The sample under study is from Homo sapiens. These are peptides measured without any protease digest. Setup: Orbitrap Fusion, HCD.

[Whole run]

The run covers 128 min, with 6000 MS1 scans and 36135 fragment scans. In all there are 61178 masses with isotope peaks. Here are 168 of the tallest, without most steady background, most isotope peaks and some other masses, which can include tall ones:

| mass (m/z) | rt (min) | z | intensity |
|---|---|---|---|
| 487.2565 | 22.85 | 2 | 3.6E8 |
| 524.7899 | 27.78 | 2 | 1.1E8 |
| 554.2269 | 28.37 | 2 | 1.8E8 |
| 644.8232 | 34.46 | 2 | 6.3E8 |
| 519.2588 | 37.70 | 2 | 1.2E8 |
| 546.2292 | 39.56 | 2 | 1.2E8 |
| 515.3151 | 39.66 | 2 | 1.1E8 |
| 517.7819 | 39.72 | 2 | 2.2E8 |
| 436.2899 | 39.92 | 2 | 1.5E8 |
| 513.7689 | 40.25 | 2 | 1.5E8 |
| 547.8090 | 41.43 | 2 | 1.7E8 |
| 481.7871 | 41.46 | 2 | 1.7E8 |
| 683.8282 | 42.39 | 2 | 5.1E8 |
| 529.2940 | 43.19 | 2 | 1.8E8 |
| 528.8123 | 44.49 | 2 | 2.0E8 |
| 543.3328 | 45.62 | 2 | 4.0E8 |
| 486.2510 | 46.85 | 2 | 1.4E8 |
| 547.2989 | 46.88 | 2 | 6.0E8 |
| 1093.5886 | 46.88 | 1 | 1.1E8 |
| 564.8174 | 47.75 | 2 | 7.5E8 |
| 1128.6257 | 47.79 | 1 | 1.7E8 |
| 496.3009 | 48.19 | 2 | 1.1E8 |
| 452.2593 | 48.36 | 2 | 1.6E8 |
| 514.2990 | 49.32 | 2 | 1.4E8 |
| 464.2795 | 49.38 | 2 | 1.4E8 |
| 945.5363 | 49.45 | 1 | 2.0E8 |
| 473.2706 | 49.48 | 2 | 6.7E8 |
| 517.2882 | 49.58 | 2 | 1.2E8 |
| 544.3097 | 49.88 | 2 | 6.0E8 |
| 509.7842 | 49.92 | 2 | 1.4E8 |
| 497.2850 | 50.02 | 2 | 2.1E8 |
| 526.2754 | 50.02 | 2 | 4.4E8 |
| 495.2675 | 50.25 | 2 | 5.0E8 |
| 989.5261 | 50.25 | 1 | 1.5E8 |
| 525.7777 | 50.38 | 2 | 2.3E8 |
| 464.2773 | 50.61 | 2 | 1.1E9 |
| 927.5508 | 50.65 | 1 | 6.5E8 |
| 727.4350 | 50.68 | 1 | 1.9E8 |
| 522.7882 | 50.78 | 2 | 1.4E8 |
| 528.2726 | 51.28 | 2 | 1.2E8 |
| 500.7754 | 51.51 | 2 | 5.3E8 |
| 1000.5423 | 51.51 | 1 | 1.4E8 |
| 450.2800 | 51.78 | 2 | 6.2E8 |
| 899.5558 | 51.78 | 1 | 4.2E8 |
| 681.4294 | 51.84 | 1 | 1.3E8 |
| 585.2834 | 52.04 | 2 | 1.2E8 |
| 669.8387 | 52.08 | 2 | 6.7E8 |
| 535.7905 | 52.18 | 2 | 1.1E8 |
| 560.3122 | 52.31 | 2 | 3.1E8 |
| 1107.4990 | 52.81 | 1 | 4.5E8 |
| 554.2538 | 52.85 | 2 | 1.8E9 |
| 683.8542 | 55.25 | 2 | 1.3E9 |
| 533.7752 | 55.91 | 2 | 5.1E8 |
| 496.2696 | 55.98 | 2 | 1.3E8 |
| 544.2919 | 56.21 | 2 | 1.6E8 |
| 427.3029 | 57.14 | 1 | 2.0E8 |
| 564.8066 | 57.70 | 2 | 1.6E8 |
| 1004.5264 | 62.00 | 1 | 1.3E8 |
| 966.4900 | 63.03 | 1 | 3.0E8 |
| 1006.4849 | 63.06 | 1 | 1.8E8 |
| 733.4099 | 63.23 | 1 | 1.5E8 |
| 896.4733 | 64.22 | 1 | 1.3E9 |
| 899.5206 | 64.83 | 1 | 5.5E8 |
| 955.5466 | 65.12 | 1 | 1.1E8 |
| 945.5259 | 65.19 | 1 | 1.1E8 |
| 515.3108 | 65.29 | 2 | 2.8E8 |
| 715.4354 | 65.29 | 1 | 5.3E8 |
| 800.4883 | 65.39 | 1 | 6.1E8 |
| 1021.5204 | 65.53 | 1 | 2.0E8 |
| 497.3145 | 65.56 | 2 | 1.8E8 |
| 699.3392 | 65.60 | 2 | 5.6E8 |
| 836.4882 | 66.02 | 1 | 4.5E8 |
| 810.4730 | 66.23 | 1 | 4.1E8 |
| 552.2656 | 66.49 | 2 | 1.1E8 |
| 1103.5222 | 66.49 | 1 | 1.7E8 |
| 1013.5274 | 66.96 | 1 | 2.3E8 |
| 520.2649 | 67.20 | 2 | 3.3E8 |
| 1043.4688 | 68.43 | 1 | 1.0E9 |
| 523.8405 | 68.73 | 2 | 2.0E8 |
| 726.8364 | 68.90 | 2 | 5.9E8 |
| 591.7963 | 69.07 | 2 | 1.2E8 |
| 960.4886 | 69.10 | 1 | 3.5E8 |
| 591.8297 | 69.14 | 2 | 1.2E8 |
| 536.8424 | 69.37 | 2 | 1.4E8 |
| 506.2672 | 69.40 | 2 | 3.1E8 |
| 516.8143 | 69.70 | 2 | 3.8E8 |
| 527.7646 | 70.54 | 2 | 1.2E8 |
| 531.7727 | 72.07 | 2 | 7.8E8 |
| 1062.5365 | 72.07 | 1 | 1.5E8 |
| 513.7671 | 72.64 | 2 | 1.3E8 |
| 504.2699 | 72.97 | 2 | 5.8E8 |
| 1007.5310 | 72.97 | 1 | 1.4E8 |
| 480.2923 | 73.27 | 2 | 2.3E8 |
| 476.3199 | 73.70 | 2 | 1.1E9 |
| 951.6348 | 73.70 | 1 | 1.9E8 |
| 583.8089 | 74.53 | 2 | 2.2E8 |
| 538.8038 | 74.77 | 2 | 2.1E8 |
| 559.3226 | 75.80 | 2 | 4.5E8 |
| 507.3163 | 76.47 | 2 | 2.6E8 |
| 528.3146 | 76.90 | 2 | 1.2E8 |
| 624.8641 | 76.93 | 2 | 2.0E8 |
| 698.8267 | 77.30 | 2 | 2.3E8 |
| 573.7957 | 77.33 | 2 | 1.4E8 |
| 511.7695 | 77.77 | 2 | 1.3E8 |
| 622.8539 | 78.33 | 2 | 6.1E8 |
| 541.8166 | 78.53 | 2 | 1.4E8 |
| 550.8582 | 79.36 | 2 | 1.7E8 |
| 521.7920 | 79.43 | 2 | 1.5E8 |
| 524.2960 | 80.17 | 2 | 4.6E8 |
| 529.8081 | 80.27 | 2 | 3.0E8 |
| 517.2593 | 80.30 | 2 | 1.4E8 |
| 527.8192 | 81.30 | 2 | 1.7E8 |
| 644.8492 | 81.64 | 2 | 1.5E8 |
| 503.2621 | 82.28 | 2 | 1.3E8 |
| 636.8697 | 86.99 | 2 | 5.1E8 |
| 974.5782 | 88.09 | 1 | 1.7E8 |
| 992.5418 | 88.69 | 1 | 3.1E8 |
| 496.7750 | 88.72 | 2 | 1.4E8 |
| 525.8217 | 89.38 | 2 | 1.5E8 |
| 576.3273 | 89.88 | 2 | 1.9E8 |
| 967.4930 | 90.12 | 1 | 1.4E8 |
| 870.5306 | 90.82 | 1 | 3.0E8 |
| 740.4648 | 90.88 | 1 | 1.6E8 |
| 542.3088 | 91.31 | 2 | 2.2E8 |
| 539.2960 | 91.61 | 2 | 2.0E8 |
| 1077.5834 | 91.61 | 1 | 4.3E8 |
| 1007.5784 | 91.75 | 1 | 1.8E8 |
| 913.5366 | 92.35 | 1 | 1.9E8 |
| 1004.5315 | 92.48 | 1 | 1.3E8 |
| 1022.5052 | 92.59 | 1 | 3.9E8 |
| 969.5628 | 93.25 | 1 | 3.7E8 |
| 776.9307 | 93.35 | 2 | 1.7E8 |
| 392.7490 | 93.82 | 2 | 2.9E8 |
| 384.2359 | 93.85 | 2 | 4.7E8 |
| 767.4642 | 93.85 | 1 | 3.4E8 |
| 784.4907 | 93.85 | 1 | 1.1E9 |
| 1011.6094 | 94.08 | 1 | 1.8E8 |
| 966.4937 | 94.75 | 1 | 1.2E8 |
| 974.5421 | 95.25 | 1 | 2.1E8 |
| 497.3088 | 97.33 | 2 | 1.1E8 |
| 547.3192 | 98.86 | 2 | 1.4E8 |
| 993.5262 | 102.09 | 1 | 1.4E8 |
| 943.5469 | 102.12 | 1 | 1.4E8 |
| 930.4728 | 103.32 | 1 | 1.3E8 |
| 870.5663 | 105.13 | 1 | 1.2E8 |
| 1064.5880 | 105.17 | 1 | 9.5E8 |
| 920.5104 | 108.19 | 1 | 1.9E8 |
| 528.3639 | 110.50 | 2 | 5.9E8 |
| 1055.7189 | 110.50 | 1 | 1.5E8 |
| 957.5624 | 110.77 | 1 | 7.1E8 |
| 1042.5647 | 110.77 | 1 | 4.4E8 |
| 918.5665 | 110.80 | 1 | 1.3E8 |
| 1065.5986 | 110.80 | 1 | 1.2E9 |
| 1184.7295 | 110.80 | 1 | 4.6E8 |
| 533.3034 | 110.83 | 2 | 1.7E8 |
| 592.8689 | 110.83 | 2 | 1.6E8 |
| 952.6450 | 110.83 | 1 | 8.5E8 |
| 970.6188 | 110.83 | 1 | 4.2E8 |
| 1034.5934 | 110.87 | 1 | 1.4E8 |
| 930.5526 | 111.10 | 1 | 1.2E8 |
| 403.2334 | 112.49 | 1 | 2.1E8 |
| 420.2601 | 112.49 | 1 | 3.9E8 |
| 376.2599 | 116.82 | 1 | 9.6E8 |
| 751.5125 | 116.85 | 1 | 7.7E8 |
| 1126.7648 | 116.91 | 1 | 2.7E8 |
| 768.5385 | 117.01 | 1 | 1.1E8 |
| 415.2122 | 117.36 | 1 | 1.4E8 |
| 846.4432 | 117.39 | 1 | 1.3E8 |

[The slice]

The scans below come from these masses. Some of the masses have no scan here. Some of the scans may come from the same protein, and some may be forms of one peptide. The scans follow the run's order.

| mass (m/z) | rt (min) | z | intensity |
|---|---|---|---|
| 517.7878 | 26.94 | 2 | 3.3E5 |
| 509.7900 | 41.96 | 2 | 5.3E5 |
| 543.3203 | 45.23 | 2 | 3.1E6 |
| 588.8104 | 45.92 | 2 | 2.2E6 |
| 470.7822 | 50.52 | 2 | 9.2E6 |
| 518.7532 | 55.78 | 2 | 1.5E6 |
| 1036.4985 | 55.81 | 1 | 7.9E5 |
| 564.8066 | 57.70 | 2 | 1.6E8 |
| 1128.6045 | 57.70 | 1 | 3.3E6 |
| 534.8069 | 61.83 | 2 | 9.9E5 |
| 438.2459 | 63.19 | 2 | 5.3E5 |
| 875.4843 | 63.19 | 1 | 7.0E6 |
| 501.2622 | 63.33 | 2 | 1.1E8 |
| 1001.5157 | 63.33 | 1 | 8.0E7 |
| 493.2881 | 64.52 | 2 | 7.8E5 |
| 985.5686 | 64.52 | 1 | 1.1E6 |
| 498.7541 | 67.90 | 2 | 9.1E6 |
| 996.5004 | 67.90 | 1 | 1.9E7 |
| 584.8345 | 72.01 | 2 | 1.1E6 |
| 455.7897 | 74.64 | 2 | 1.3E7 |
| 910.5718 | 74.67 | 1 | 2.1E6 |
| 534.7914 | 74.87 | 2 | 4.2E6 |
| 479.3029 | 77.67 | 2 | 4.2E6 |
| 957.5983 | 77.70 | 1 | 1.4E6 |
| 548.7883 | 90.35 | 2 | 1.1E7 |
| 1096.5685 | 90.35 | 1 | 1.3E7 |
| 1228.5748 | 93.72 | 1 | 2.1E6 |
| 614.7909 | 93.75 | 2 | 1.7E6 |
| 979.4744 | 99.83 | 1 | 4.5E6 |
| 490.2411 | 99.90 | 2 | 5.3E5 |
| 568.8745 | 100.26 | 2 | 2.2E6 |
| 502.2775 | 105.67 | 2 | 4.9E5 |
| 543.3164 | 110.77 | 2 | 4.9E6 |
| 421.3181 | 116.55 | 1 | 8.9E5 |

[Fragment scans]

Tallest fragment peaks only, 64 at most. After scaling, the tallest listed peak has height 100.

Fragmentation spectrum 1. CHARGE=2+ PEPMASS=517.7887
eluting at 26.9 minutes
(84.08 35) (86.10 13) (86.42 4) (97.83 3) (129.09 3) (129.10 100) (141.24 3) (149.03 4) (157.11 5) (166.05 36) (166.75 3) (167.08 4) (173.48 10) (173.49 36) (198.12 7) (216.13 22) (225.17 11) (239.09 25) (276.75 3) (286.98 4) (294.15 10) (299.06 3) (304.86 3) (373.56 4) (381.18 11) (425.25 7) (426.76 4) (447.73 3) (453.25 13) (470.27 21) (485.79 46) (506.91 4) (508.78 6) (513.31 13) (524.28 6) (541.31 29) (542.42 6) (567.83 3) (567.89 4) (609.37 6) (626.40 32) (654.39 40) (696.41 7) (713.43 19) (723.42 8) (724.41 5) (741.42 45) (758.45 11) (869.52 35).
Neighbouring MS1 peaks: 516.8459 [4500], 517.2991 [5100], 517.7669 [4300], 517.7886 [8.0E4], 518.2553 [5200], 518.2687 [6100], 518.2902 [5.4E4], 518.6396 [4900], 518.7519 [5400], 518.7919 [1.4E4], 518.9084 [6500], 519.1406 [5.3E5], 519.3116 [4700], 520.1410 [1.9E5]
Rank 1: RIAEALSKM(+15.99)
Match probability: 99%
Annotation:
485.79: precursor-CH4SO++
741.42: b7
654.39: b6
166.05: y1
869.52: b8
84.08: K-NH3 immonium
626.40: a6
541.31: b5
470.27: b4
713.43: a7
453.25: b4-NH3
513.31: a5
86.10: L/I immonium
381.18: y3
294.15: y2
723.42: b7-H2O
524.28: b5-NH3
508.78: precursor-H2O++

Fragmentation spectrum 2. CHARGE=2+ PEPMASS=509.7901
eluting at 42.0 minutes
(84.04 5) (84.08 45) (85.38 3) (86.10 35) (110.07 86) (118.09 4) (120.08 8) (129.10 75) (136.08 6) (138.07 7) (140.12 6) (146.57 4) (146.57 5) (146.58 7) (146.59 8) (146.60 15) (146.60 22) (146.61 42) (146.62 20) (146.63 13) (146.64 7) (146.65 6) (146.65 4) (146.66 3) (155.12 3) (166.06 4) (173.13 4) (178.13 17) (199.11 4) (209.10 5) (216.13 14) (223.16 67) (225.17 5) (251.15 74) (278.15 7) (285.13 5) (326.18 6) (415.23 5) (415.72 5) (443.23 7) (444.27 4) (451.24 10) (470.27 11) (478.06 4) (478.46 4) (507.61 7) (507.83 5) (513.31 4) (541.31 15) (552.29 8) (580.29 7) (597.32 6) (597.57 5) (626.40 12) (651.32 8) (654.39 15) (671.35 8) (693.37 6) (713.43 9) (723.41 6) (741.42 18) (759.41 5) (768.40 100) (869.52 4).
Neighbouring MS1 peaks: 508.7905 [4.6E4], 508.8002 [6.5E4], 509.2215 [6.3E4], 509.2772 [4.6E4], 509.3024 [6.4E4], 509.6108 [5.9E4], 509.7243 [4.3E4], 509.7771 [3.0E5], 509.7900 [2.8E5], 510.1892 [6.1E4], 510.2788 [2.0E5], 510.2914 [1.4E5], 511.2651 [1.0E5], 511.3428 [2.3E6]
Against scan 1, the neutral mass is about 16.00 Da lighter. Shared peaks include that scan's b4, b5, b6, b7 and b8. Shifted by that mass: scan 1's y2 to 278.15.
Rank 1: RIAEALSKM
Match probability: 90%
Annotation:
84.08: K-NH3 immonium
86.10: L/I immonium
741.42: b7
541.31: b5
654.39: b6
626.40: a6
470.27: b4
713.43: a7
278.15: y2
723.41: b7-H2O
84.04: E-H2O immonium
513.31: a5
869.52: b8
Probable co-eluting peptide: HLPPTFHAV (2+, m/z 509.78): y1 118.09, b2 251.15, y3 326.18, y6 671.35, b6 693.37, y7 768.40

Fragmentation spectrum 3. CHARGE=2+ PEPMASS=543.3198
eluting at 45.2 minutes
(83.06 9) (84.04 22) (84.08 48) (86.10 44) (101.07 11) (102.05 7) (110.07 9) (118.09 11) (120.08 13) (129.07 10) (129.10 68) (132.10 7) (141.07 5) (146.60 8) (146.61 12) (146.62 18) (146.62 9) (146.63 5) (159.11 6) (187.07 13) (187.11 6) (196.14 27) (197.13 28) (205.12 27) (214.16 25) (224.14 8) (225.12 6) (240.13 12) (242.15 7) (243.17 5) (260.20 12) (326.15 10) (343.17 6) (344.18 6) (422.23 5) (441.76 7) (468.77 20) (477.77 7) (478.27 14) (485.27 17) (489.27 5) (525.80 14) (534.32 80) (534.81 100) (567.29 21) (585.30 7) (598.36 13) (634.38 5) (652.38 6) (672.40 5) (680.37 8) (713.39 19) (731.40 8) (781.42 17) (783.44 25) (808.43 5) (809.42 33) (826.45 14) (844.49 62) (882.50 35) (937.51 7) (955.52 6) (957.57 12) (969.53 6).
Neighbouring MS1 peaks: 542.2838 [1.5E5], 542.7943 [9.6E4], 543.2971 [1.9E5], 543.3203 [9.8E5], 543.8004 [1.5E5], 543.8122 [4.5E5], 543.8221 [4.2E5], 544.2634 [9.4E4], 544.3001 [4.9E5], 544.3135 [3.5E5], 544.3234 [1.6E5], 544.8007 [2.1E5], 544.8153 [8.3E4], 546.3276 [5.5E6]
Rank 1: QLGERIEKL
Match probability: 99%
Annotation:
534.81: precursor-NH3++
534.32: precursor-H2O++
844.49: y7
84.08: K-NH3 immonium
86.10: L/I immonium
809.42: b7-NH3
214.16: a2
84.04: E-H2O immonium
567.29: b5-NH3
468.77: b8-H2O++
826.45: b7
187.07: GE internal
260.20: y2
957.57: y8
101.07: a1
224.14: b2-H2O
680.37: b6-NH3
132.10: y1
937.51: b8-NH3
477.77: b8++
102.05: E immonium
242.15: b2
225.12: b2-NH3
343.17: GER internal
808.43: b7-H2O
243.17: y2-NH3
Probable co-eluting peptide: KLQEVGQVSV (2+, m/z 543.81): y1 118.09, y2 205.12, y5 489.27, b5 598.36, b7 783.44, b8 882.50, b9 969.53

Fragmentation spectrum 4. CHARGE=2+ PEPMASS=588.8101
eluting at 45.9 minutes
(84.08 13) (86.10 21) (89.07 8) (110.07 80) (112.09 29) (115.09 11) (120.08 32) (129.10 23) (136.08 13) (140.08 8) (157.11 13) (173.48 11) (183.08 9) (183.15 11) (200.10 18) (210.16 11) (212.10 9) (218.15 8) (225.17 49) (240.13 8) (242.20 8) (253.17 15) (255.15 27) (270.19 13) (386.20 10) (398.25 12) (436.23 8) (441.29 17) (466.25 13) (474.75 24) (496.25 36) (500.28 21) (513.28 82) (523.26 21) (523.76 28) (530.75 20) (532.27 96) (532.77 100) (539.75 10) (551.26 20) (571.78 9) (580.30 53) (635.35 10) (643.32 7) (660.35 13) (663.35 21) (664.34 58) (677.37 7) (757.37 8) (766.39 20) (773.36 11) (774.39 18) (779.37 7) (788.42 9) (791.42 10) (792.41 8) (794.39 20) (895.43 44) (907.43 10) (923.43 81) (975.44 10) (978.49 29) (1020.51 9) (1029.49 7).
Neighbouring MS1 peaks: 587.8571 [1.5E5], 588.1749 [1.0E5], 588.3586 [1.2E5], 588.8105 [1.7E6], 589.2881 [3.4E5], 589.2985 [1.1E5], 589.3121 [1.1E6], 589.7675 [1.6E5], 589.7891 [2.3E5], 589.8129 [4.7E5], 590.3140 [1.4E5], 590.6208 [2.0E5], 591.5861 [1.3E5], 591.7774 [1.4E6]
Rank 1: RLQDFNRDL
Match probability: 99%
Annotation:
513.28: b4
664.34: y5
580.30: precursor-NH3++
496.25: b4-NH3
120.08: F immonium
112.09: R-NH3 immonium
86.10: L/I immonium
523.26: b8++
774.39: b6
253.17: b2-NH3
270.19: b2
660.35: b5
398.25: b3
907.43: y7
386.20: y3-NH3
1020.51: y8
242.20: a2
757.37: b6-NH3
779.37: y6
643.32: b5-NH3
Probable co-eluting peptide: RITEYMEHV (2+, m/z 589.29): y2 255.15, b4 500.28, b5 663.35, b6 794.39, b7 923.43

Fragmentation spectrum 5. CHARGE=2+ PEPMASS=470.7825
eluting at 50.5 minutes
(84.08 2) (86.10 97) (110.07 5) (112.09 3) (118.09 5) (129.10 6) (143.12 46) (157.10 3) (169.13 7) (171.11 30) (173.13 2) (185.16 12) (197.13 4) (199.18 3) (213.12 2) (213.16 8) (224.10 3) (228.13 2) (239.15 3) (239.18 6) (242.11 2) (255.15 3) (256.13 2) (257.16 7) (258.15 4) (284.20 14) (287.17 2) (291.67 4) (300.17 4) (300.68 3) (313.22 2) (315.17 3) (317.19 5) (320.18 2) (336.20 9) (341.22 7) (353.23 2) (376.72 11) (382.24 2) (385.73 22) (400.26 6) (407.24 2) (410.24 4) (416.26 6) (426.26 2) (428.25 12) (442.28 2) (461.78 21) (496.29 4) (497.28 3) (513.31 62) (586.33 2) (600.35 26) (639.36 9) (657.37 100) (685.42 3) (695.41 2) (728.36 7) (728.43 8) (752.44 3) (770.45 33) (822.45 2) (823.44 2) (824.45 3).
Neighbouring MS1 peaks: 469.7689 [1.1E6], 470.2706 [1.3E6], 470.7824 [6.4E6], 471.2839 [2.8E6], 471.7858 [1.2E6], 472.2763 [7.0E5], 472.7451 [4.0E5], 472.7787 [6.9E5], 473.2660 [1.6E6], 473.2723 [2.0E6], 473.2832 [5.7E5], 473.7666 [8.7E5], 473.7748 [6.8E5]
Rank 1: GLLGSPVRAA
Match probability: 99%
Annotation:
657.37: y7
86.10: L/I immonium
513.31: y5
143.12: a2
770.45: y8
171.11: b2
600.35: y6
385.73: y8++
461.78: precursor-H2O++
284.20: b3
428.25: b5
376.72: y8-H2O++
639.36: y7-H2O
169.13: PV-CO internal
341.22: b4
257.16: y5++
400.26: a5
416.26: y4
317.19: y3
291.67: y6-H2O++
496.29: y5-NH3
410.24: b5-H2O
197.13: PV internal
258.15: LGS internal
300.17: y3-NH3
752.44: y8-H2O
224.10: GSP-H2O internal
300.68: y6++
112.09: R-NH3 immonium
353.23: PVR internal
426.26: b9++
320.18: y7-H2O++
442.28: y9++
313.22: a4
242.11: GSP internal

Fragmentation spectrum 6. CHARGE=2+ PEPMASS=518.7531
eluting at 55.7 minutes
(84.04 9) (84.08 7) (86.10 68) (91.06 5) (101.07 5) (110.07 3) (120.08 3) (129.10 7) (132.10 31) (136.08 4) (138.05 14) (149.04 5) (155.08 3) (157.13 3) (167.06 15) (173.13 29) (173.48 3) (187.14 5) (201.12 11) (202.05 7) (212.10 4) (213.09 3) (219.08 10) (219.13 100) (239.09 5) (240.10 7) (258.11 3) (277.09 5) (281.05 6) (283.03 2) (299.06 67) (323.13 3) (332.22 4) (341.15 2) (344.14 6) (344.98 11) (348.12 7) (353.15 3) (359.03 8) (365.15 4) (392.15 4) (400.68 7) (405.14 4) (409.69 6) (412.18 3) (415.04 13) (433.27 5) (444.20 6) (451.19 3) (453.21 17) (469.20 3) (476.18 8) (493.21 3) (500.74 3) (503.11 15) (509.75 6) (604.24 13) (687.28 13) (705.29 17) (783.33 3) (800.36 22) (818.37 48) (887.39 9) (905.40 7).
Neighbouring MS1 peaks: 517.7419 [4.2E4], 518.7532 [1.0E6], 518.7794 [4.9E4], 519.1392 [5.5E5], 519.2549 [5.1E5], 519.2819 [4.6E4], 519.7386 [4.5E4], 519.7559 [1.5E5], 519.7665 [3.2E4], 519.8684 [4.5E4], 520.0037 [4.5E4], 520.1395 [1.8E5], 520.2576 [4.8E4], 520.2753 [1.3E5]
Rank 1: AM(+15.99)EQQTISI
Match probability: 99%
Annotation:
219.13: y2
86.10: L/I immonium
818.37: b7
132.10: y1
800.36: b7-H2O
705.29: b6
604.24: b5
687.28: b6-H2O
201.12: y2-H2O
219.08: b2
84.04: E-H2O immonium
887.39: b8-H2O
476.18: b4
905.40: b8
240.10: EQ-H2O internal
348.12: b3
509.75: precursor-H2O++
101.07: Q immonium
277.09: M(+15.99)E internal
433.27: y4
332.22: y3
405.14: M(+15.99)EQ internal
258.11: EQ internal
412.18: b4-CH4SO
155.08: b2-CH4SO

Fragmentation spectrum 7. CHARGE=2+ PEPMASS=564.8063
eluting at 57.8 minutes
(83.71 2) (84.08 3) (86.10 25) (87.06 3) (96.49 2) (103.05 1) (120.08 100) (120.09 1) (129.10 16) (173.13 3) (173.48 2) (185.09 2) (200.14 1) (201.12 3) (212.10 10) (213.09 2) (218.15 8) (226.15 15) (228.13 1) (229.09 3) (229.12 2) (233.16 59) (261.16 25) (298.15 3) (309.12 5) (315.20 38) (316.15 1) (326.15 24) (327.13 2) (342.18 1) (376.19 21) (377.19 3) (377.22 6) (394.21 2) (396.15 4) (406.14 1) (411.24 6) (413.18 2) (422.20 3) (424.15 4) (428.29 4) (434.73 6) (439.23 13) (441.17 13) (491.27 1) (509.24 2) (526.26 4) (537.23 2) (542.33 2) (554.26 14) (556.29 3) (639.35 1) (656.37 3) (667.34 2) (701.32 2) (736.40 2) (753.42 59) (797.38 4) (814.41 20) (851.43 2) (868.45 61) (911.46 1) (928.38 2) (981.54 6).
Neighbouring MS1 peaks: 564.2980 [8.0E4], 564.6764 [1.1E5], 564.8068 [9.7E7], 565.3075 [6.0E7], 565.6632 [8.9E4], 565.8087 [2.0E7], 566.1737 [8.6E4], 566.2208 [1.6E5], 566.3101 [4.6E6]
Rank 1: FLDPNNIPKA
Match probability: 99%
Annotation:
120.08: F immonium
868.45: y8
233.16: a2
753.42: y7
315.20: y3
86.10: L/I immonium
261.16: b2
326.15: PNN internal
376.19: b3
814.41: b7
226.15: PK internal
439.23: PNNI internal
441.17: DPNN internal
212.10: PN internal
218.15: y2
434.73: y8++
377.22: y7++
981.54: y9
797.38: b7-NH3
428.29: y4
84.08: K-NH3 immonium
229.09: NN internal
201.12: y2-NH3
556.29: precursor-NH3++
656.37: y6
87.06: N immonium
701.32: b6
851.43: y8-NH3
736.40: y7-NH3
185.09: DP-CO internal
327.13: DPN internal
542.33: y5
213.09: DP internal
229.12: LD internal
639.35: y6-NH3
911.46: b8
491.27: y9++
342.18: NNI internal
200.14: y2-H2O
228.13: NI internal

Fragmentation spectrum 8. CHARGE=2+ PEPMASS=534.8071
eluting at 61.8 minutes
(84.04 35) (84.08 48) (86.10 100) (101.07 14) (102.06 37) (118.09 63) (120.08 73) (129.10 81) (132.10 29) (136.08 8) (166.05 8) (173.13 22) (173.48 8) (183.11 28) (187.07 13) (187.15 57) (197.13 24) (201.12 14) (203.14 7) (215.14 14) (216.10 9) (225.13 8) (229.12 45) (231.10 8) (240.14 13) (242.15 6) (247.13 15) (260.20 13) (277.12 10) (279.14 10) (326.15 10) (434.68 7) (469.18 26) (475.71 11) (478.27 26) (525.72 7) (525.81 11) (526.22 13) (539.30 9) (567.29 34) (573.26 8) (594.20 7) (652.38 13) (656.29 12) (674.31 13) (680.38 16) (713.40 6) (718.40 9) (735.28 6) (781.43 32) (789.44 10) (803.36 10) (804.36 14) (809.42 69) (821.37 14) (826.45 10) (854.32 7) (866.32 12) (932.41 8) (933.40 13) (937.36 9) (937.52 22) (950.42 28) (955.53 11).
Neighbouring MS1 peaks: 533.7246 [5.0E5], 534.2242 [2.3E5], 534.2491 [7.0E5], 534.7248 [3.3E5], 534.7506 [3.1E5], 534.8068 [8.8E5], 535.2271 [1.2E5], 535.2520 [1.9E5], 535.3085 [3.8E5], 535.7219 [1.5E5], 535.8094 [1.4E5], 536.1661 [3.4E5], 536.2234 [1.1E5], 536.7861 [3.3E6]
Compared with scan 3, the neutral mass is about 17.03 Da lighter. Recurring here: scan 3's y1 and y2. Moved by the same mass: that scan's b2 to 225.13, b7 to 809.42.
Rank 1: (-17.03)-QLGERIEKL
Match probability: 90%
Annotation:
86.10: L/I immonium
809.42: b7
84.08: K-NH3 immonium
102.06: E immonium
84.04: a1
567.29: b5
781.43: a7
132.10: y1
197.13: a2
937.52: b8
680.38: b6
101.07: Q immonium
652.38: a6
260.20: y2
525.81: precursor-H2O++
539.30: a5
225.13: b2

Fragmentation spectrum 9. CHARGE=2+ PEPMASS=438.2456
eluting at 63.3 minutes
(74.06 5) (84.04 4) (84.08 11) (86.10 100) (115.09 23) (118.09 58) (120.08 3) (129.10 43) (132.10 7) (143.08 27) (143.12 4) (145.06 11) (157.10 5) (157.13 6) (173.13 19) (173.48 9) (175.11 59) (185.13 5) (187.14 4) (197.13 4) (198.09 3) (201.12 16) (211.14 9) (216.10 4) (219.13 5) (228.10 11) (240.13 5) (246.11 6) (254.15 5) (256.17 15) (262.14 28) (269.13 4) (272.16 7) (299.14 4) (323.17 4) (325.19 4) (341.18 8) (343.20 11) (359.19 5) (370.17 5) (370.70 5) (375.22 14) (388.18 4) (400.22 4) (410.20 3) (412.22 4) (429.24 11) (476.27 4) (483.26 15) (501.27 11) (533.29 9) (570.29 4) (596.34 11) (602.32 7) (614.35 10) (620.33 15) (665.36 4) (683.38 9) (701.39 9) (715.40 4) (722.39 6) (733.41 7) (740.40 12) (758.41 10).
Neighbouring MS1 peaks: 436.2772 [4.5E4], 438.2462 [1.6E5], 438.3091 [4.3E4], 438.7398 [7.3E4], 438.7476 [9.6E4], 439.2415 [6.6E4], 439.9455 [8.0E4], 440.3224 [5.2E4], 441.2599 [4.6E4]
Rank 1: AALSGTLSGV
Match probability: 99%
Annotation:
86.10: L/I immonium
175.11: y2
118.09: y1
262.14: y3
143.08: b2
115.09: a2
173.13: LS-CO internal
201.12: LS internal
620.33: y7
483.26: b6-H2O
256.17: b3
375.22: y4
740.40: b9-H2O
596.34: b7-H2O
429.24: precursor-H2O++
145.06: SG internal
501.27: b6
228.10: SGT-H2O internal
343.20: b4
758.41: b9
614.35: b7
701.39: b8
533.29: y6
683.38: b8-H2O
733.41: y8
272.16: ALS internal
602.32: y7-H2O
246.11: SGT internal
157.13: AL-CO internal
157.10: y2-H2O
185.13: AL internal
359.19: LSGT internal
254.15: ALS-H2O internal
74.06: T immonium
476.27: y5
325.19: b4-H2O
400.22: b5
715.40: y8-H2O

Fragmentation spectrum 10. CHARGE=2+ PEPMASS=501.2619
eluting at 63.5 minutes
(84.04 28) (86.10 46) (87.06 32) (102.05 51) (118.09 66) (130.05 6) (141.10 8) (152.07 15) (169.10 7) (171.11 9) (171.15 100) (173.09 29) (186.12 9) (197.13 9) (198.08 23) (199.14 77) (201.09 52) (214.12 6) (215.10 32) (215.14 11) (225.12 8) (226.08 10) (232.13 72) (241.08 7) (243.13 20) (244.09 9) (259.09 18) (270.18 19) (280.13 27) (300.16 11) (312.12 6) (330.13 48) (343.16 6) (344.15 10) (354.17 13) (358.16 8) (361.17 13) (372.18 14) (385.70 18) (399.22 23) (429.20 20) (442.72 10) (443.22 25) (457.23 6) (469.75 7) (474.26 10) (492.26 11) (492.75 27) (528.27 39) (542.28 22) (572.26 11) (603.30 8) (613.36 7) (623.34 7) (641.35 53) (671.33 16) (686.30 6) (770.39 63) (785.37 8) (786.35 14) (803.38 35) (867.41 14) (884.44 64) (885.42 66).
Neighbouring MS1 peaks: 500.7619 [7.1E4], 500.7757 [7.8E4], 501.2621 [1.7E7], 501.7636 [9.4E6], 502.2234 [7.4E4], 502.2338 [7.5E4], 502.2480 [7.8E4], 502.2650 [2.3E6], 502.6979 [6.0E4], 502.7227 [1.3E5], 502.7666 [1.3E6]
Rank 1: VVAEELENV
Match probability: 99%
Annotation:
171.15: a2
199.14: b2
232.13: y2
885.42: y8-NH3
118.09: y1
884.44: b8
770.39: b7
641.35: b6
201.09: AE internal
102.05: E immonium
330.13: AEE internal
86.10: L/I immonium
528.27: b5
803.38: y7
215.10: y2-NH3
87.06: N immonium
173.09: AE-CO internal
84.04: E-H2O immonium
492.75: precursor-NH3++
443.22: AEEL internal
399.22: b4
243.13: EL internal
429.20: VAEE internal
270.18: b3
259.09: EE internal
786.35: y7-NH3
867.41: b8-NH3
372.18: EEL internal
361.17: y3
354.17: EEL-H2O internal
215.14: EL-CO internal
300.16: VAE internal
492.26: precursor-H2O++
226.08: EN-H2O internal
474.26: y4
344.15: y3-NH3
171.11: VA internal
244.09: EN internal
225.12: EL-H2O internal
603.30: y5
785.37: y7-H2O
241.08: EE-H2O internal
623.34: b6-H2O
613.36: a6
343.16: y3-H2O
457.23: y4-NH3
214.12: y2-H2O
312.12: AEE-H2O internal

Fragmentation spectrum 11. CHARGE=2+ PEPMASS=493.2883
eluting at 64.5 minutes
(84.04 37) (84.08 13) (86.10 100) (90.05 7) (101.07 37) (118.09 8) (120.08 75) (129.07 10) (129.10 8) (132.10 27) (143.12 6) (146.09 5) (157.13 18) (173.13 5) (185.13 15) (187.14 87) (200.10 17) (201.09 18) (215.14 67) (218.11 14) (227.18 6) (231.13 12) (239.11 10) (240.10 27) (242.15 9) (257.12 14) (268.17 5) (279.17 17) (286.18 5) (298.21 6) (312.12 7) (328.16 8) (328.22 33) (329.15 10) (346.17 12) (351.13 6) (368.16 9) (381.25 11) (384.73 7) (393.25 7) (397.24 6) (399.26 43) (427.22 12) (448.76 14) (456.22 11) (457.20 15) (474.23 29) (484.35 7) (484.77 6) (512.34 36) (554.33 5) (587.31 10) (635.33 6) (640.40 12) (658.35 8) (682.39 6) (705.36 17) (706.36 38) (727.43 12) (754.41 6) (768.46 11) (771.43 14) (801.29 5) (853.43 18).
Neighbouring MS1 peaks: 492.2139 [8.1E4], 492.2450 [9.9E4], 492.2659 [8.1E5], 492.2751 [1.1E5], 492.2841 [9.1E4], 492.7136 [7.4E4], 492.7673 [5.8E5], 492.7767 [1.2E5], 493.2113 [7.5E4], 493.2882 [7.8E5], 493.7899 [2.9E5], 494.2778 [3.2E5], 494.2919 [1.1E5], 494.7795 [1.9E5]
Rank 1: TLLAIQQQA
Match probability: 99%
Annotation:
86.10: L/I immonium
187.14: a2
215.14: b2
399.26: b4
84.04: Q-NH3 immonium
101.07: Q immonium
512.34: b5
328.22: b3
474.23: y4
157.13: LA-CO internal
201.09: y2-NH3
200.10: y2-H2O
457.20: y4-NH3
185.13: LA internal
771.43: y7
257.12: QQ internal
218.11: y2
346.17: y3
640.40: b6
768.46: b7
456.22: y4-H2O
381.25: b4-H2O
587.31: y5
329.15: y3-NH3
242.15: IQ internal
328.16: y3-H2O
658.35: y6
90.05: y1
484.35: a5
484.77: precursor-NH3++
227.18: LL internal
298.21: LLA internal
754.41: y7-NH3

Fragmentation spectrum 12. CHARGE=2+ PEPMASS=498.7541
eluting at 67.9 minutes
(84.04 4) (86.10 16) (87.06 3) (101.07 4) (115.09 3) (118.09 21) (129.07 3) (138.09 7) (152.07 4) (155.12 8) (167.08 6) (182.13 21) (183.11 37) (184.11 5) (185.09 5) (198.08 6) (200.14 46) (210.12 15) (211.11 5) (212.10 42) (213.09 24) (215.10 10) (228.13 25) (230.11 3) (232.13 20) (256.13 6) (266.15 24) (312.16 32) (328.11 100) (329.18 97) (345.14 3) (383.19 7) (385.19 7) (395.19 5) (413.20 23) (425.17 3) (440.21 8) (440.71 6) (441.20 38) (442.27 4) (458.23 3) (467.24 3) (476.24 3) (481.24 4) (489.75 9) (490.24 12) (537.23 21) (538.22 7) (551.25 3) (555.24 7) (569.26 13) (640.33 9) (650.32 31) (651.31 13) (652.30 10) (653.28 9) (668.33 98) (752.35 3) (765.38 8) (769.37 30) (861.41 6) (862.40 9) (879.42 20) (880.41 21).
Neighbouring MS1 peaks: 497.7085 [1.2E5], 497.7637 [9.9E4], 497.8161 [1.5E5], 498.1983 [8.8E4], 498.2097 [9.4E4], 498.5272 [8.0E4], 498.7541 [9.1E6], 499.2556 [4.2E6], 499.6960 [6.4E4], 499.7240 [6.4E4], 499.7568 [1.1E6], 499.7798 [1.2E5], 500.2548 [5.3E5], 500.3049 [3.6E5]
Rank 1: QVPDDLPNV
Match probability: 99%
Annotation:
328.11: PDD internal
668.33: b6
329.18: y3
200.14: a2
212.10: PN internal
441.20: PDDL internal
312.16: y3-NH3
650.32: b6-H2O
769.37: y7
228.13: b2
213.09: PD internal
118.09: y1
537.23: b5-H2O
879.42: b8
232.13: y2
86.10: L/I immonium
210.12: b2-H2O
490.24: precursor-NH3++
652.30: PDDLPN internal
215.10: y2-NH3
489.75: precursor-H2O++
640.33: a6
862.40: b8-NH3
440.21: b4
765.38: b7
538.22: b5-NH3
555.24: b5
861.41: b8-H2O
211.11: b2-NH3
184.11: PN-CO internal
185.09: PD-CO internal
101.07: a1
84.04: Q-NH3 immonium
442.27: y4
87.06: N immonium
752.35: y7-NH3

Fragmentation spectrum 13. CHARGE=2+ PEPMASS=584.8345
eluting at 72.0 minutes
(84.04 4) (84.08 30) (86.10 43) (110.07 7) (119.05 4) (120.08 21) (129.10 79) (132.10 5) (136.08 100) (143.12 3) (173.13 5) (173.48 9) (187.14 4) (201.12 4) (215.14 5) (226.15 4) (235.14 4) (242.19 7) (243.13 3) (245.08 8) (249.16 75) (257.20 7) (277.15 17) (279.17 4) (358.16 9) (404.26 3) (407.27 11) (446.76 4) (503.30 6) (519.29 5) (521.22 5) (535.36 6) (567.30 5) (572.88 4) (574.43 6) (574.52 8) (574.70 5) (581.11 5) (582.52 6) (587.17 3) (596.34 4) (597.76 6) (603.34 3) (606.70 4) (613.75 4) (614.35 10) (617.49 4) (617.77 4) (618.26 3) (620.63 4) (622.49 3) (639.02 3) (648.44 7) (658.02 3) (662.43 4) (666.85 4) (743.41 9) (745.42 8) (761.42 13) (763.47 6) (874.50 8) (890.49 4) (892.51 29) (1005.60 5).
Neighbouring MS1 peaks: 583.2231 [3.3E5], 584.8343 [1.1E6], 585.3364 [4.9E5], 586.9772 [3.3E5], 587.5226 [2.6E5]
Rank 1: YIEDLKKFL
Match probability: 99%
Annotation:
136.08: Y immonium
249.16: a2
86.10: L/I immonium
84.08: K-NH3 immonium
892.51: y7
120.08: F immonium
277.15: b2
407.27: y3
358.16: IED internal
874.50: y7-H2O
245.08: ED internal
648.44: y5
257.20: KK internal
242.19: LK internal
763.47: y6
503.30: y8++
535.36: y4
215.14: IE-CO internal
519.29: b8++
1005.60: y8
132.10: y1
521.22: b4
84.04: E-H2O immonium
279.17: y2
446.76: y7++
890.49: b7
243.13: IE internal
404.26: KKF internal

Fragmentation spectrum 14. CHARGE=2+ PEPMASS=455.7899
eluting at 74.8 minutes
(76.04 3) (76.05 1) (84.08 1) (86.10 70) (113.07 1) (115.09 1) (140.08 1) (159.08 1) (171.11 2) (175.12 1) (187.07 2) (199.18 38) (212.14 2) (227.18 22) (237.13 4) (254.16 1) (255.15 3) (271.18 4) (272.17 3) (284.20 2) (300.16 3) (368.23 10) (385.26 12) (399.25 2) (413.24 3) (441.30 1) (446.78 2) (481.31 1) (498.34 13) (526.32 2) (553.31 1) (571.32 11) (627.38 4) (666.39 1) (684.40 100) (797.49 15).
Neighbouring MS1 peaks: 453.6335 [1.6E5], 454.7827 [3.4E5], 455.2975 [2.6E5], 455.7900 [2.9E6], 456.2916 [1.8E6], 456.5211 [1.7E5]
Rank 1: LLGELPRL
Match probability: 99%
Annotation:
684.40: y6
86.10: L/I immonium
199.18: a2
227.18: b2
797.49: y7
498.34: y4
385.26: y3
368.23: y3-NH3
627.38: y5
271.18: y2-NH3
413.24: b4
300.16: LGE internal
187.07: GE internal
284.20: b3
399.25: y7++
446.78: precursor-H2O++
171.11: LG internal
526.32: b5
254.16: PR internal
666.39: y6-H2O
481.31: y4-NH3
159.08: GE-CO internal

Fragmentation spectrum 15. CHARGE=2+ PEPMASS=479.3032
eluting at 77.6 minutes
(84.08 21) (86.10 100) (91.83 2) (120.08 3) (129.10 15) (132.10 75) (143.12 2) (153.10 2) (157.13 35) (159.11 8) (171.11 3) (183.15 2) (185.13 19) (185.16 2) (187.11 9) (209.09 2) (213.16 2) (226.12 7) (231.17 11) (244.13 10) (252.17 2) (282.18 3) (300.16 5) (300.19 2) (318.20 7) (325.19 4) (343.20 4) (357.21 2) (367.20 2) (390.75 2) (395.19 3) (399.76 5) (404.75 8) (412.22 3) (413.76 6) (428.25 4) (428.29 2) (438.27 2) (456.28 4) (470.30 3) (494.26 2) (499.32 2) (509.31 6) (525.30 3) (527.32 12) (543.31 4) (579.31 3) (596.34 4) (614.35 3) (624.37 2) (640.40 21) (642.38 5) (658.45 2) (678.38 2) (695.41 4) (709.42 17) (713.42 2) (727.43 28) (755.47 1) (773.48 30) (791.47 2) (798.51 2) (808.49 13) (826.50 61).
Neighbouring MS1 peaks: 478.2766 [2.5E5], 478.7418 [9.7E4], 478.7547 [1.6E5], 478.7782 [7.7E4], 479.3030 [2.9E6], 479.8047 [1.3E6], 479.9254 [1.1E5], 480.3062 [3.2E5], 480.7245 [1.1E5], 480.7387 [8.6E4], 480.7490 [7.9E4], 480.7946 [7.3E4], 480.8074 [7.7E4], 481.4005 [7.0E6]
Rank 1: ALDKVLSVI
Match probability: 99%
Annotation:
86.10: L/I immonium
132.10: y1
826.50: b8
157.13: a2
773.48: y7
727.43: b7
84.08: K-NH3 immonium
640.40: b6
185.13: b2
709.42: b7-H2O
808.49: b8-H2O
527.32: b5
231.17: y2
244.13: DK internal
187.11: SV internal
404.75: b8-H2O++
159.11: SV-CO internal
318.20: y3
509.31: b5-H2O
413.76: b8++
300.16: b3
343.20: DKV internal
456.28: LDKV internal
428.25: b4
470.30: precursor-H2O++
658.45: y6
428.29: KVLS internal
213.16: y2-H2O
499.32: a5
357.21: LDK internal
300.19: y3-H2O
798.51: a8
755.47: y7-H2O

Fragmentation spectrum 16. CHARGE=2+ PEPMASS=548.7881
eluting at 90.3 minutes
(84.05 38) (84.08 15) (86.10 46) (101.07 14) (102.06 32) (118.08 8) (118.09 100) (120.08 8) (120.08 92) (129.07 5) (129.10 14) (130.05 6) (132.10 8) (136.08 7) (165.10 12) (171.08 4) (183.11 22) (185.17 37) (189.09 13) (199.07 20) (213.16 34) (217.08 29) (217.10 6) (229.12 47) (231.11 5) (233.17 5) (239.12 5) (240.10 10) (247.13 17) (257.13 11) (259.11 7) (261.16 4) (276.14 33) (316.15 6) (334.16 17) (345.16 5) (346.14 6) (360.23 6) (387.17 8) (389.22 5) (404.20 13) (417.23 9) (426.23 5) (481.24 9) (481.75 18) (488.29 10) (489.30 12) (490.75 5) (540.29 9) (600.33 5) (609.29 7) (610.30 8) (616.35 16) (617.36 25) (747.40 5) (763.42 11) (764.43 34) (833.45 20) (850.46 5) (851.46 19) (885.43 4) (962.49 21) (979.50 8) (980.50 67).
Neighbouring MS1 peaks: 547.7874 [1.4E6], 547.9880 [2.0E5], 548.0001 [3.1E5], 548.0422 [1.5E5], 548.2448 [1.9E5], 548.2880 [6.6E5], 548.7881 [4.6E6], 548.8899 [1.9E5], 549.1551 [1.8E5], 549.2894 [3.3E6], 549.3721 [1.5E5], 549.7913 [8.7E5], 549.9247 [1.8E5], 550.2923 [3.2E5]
Rank 1: VLFQQFSEV
Match probability: 99%
Annotation:
118.09: y1
120.08: F immonium
229.12: y2-H2O
86.10: L/I immonium
84.05: E-H2O immonium
185.17: a2
213.16: b2
276.14: FQ internal
102.06: E immonium
217.08: SE internal
199.07: SE-H2O internal
334.16: y3
247.13: y2
616.35: b5
101.07: Q immonium
404.20: FQQ internal
189.09: SE-CO internal
763.42: b6
257.13: QQ internal
488.29: b4
481.24: y4
979.50: b8
609.29: y5
316.15: y3-H2O
360.23: b3
233.17: LF-CO internal
389.22: LFQ internal
850.46: b7
261.16: LF internal

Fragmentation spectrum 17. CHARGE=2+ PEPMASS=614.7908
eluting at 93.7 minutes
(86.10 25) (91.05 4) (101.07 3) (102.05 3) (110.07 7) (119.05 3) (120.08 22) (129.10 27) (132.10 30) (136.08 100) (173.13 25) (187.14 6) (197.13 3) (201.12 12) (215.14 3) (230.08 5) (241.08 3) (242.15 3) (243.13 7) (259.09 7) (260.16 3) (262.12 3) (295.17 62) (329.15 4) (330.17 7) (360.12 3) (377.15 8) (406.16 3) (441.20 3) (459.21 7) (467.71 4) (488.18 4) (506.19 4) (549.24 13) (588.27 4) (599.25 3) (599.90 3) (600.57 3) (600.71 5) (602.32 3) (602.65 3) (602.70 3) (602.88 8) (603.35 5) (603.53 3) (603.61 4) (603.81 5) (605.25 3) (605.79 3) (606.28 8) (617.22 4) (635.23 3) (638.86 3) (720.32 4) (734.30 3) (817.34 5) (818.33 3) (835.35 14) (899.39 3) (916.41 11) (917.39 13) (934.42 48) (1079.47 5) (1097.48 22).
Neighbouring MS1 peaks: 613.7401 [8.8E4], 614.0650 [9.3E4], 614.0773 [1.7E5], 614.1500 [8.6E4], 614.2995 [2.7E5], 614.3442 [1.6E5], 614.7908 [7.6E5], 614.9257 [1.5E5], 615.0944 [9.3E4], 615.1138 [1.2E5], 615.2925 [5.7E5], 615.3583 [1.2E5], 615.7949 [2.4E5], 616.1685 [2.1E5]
Rank 1: SLEEFNDVYL
Match probability: 99%
Annotation:
136.08: Y immonium
295.17: y2
934.42: b8
132.10: y1
86.10: L/I immonium
173.13: a2
1097.48: b9
120.08: F immonium
835.35: b7
917.39: b8-NH3
201.12: b2
916.41: b8-H2O
606.28: b5
377.15: FND internal
330.17: b3
259.09: EE internal
459.21: b4
243.13: LE internal
230.08: ND internal
1079.47: b9-H2O
817.34: b7-H2O
329.15: NDV internal
720.32: b6
506.19: EFND internal
588.27: b5-H2O
215.14: LE-CO internal
102.05: E immonium
262.12: FN internal
241.08: EE-H2O internal
818.33: b7-NH3
605.79: precursor-H2O++
406.16: EEF internal
441.20: b4-H2O

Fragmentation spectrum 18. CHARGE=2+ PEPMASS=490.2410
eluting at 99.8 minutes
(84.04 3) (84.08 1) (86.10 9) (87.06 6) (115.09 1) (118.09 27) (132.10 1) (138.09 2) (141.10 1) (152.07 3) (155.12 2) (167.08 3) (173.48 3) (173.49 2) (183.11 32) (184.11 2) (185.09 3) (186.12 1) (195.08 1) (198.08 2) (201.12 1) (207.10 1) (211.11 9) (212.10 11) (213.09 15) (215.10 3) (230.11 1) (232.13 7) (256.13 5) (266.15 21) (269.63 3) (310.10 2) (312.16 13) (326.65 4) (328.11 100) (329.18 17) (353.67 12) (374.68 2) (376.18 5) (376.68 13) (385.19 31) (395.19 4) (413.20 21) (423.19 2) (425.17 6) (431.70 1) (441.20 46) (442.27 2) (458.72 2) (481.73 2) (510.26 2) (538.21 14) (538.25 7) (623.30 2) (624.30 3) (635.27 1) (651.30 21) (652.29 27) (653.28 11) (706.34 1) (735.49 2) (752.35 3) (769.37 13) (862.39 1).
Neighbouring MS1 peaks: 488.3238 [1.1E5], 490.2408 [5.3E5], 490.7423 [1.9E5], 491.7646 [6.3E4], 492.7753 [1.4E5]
Relative to scan 12, this peptide measures about 17.03 Da lighter. Shared peaks include scan 12's y1, y2, y3, y4 and y7. Shifted by that mass: scan 12's b2 to 211.11, b4 to 423.19, b5 to 538.21, b6 to 651.30, b8 to 862.39.
Rank 1: (-17.03)-QVPDDLPNV
Match probability: 99%
Annotation:
328.11: PDD internal
441.20: PDDL internal
183.11: a2
118.09: y1
652.29: PDDLPN internal
651.30: b6
329.18: y3
538.21: b5
312.16: y3-NH3
769.37: y7
86.10: L/I immonium
211.11: b2
232.13: y2
538.25: PDDLP internal
87.06: N immonium
395.19: a4
215.10: y2-NH3
84.04: a1
752.35: y7-NH3
623.30: a6
442.27: y4
481.73: precursor-NH3++
423.19: b4
862.39: b8

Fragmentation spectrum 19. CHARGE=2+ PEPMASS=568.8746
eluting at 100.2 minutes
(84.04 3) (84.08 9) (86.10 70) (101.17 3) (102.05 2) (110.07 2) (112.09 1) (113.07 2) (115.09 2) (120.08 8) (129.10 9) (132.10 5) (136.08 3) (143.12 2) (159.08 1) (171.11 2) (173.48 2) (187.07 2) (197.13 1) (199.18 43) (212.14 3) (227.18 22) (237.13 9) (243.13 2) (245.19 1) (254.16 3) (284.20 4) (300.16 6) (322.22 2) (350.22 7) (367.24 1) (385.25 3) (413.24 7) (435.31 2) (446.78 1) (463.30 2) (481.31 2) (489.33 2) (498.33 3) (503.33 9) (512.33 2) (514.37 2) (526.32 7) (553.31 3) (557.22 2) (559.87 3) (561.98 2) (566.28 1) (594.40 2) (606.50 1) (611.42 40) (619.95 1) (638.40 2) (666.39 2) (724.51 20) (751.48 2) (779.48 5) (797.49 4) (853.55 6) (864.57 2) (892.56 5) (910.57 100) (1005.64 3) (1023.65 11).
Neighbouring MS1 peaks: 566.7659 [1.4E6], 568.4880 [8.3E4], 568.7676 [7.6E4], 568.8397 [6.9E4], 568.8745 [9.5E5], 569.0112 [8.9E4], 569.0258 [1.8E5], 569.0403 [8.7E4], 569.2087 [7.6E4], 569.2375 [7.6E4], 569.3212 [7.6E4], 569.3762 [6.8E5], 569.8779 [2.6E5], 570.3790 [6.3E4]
Against scan 14, this peptide measures about 226.17 Da heavier. Recurring here: scan 14's b2, b3, b4 and b5. Shifted by that mass: scan 14's y3 to 611.42 (y5 here), y4 to 724.51 (y6 here), y5 to 853.55 (y7 here), y6 to 910.57 (y8 here), y7 to 1023.65 (y9 here).
Rank 1: LLGELPRLLL
Match probability: 99%
Annotation:
910.57: y8
86.10: L/I immonium
199.18: a2
611.42: y5
227.18: b2
724.51: y6
1023.65: y9
503.33: b9++
413.24: b4
526.32: b5
300.16: LGE internal
853.55: y7
779.48: b7
892.56: b8
132.10: y1
284.20: b3
1005.64: b9
84.04: E-H2O immonium
559.87: precursor-H2O++
385.25: a4
254.16: PR internal
143.12: LG-CO internal
171.11: LG internal
594.40: y5-NH3
187.07: GE internal
512.33: y9++
102.05: E immonium
751.48: a7
243.13: EL internal
864.57: a8
514.37: y4
446.78: b8++
112.09: R-NH3 immonium
159.08: GE-CO internal
367.24: LPR internal
245.19: y2

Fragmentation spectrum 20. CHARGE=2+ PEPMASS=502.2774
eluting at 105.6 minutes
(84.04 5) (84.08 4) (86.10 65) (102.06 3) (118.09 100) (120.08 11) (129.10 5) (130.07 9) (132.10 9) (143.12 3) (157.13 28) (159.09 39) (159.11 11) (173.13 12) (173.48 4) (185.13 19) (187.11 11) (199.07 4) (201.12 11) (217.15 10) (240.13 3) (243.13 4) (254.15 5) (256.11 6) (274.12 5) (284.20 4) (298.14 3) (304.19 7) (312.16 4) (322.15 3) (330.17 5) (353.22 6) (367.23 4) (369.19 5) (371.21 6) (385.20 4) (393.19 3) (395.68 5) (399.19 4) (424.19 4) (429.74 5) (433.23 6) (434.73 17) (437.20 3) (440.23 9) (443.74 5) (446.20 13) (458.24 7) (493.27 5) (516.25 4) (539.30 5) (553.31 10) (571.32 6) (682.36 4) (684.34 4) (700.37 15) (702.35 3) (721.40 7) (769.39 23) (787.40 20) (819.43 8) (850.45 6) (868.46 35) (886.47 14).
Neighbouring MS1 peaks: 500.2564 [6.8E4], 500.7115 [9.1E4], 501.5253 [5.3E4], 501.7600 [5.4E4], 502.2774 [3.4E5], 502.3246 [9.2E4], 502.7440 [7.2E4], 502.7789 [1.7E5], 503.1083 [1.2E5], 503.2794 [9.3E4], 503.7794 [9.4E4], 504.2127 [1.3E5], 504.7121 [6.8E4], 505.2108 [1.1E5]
Rank 1: ALWSLESVV
Match probability: 99%
Annotation:
118.09: y1
86.10: L/I immonium
159.09: W immonium
868.46: b8-H2O
157.13: a2
769.39: b7-H2O
787.40: b7
185.13: b2
700.37: b6
886.47: b8
173.13: SL-CO internal
187.11: SV internal
201.12: SL internal
159.11: SV-CO internal
217.15: y2
553.31: b5-H2O
440.23: b4-H2O
819.43: y7
304.19: y3
458.24: b4
371.21: b3
433.23: y4
571.32: b5
256.11: WS-H2O internal
493.27: precursor-H2O++
274.12: WS internal
84.04: E-H2O immonium
330.17: SLE internal
312.16: SLE-H2O internal
516.25: WSLE internal
243.13: LE internal
102.06: E immonium

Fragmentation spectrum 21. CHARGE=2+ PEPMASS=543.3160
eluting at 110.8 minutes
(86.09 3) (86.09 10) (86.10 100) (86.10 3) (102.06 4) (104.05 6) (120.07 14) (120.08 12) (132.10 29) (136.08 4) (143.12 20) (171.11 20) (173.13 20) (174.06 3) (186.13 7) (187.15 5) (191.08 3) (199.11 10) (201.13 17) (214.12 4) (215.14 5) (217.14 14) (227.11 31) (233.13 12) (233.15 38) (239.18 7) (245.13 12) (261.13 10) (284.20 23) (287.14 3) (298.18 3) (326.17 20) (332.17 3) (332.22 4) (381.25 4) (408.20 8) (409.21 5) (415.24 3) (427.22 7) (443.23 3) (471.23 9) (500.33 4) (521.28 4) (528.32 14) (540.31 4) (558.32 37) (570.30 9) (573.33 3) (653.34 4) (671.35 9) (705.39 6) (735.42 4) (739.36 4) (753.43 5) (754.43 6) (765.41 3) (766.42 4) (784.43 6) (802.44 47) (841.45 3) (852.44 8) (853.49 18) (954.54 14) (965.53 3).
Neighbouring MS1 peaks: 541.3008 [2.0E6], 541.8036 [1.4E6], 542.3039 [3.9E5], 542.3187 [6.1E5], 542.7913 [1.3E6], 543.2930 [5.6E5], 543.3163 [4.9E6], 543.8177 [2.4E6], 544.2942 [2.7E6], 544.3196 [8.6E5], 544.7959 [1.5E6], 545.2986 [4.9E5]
Rank 1: GLLPFPEVTL
Match probability: 99%
Annotation:
86.10: L/I immonium
802.44: y7
233.15: y2
558.32: y5
227.11: PE internal
132.10: y1
284.20: b3
143.12: a2
171.11: b2
326.17: PEV internal
173.13: VT-CO internal
853.49: b8
201.13: VT internal
528.32: b5
954.54: b9
217.14: PF-CO internal
245.13: PF internal
120.08: F immonium
199.11: PE-CO internal
471.23: PFPE internal
671.35: PFPEVT internal
570.30: PFPEV internal
427.22: PEVT internal
784.43: y7-H2O
754.43: b7
705.39: y6
215.14: y2-H2O
500.33: a5
540.31: y5-H2O
381.25: b4
332.22: y3
102.06: E immonium

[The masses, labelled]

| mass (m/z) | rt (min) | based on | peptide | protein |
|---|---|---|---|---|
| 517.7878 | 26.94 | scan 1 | RIAEALSKM(+15.99) | MCM5 |
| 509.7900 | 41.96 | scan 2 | RIAEALSKM | MCM5 |
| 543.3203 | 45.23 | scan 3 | QLGERIEKL | AHCTF1 |
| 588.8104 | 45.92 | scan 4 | RLQDFNRDL | AMOTL2 |
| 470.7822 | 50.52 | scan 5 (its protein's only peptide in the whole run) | GLLGSPVRAA | CDC25B (rests on one peptide) |
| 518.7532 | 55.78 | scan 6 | AM(+15.99)EQQTISI | MCM5 (or a close relative) |
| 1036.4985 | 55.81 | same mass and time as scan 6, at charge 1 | AM(+15.99)EQQTISI | MCM5 (or a close relative) |
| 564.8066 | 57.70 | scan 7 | FLDPNNIPKA | ALG8 |
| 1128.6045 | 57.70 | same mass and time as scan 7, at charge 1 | FLDPNNIPKA | ALG8 |
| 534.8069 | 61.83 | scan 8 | (-17.03)-QLGERIEKL | AHCTF1 |
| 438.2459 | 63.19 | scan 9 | AALSGTLSGV | MCM5 |
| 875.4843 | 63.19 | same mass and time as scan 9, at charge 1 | AALSGTLSGV | MCM5 |
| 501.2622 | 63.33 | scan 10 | VVAEELENV | FBXO22 |
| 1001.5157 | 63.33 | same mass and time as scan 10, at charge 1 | VVAEELENV | FBXO22 |
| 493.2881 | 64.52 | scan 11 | TLLAIQQQA | AMOTL2 |
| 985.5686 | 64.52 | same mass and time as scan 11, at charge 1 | TLLAIQQQA | AMOTL2 |
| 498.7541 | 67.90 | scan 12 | QVPDDLPNV | RIF1 |
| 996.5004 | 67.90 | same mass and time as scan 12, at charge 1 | QVPDDLPNV | RIF1 |
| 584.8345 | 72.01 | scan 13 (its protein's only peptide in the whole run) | YIEDLKKFL | ATP1B3 (rests on one peptide) |
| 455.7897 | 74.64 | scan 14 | LLGELPRL | CD55 |
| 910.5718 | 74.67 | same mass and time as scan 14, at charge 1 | LLGELPRL | CD55 |
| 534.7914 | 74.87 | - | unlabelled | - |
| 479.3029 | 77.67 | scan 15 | ALDKVLSVI | ALG8 |
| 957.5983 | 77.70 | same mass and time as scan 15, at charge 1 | ALDKVLSVI | ALG8 |
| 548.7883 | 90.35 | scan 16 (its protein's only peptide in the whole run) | VLFQQFSEV | TTC27 (rests on one peptide) |
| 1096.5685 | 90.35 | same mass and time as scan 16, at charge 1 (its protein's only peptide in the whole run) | VLFQQFSEV | TTC27 (rests on one peptide) |
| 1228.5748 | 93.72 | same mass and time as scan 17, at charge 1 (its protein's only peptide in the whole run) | SLEEFNDVYL | MAPK14 (rests on one peptide) |
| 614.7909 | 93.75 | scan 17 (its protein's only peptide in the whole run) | SLEEFNDVYL | MAPK14 (rests on one peptide) |
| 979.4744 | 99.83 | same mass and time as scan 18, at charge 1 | (-17.03)-QVPDDLPNV | RIF1 |
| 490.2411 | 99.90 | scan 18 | (-17.03)-QVPDDLPNV | RIF1 |
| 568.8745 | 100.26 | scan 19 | LLGELPRLLL | CD55 |
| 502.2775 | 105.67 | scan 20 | ALWSLESVV | AHCTF1 |
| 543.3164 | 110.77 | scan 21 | GLLPFPEVTL | AHCTF1 |
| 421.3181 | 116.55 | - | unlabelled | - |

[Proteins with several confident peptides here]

- Scans 1, 2, 6 and 9: 3 peptides of DNA replication licensing factor MCM5 (MCM5, P33992). These scans cover residues 461-469, 618-626 and 651-660 of its 734 residues. 1 of the peptides could also come from a close relative.
- Scans 3, 8, 20 and 21: 3 peptides of Protein ELYS (AHCTF1, Q8WYP5). These scans cover residues 11-20, 429-437 and 731-739 of its 2266 residues.
- Scans 4 and 11: 2 peptides of Angiomotin-like protein 2 (AMOTL2, Q9Y2J4). These scans cover residues 30-38 and 386-394 of its 779 residues.
- Scans 7 and 15: 2 peptides of Dolichyl pyrophosphate Glc1Man9GlcNAc2 alpha-1,3-glucosyltransferase (ALG8, Q9BVK2). These scans cover residues 291-299 and 305-314 of its 526 residues.
- Scans 14 and 19: 2 peptides of Complement decay-accelerating factor (CD55, P08174). These scans cover residues 14-23 of its 381 residues.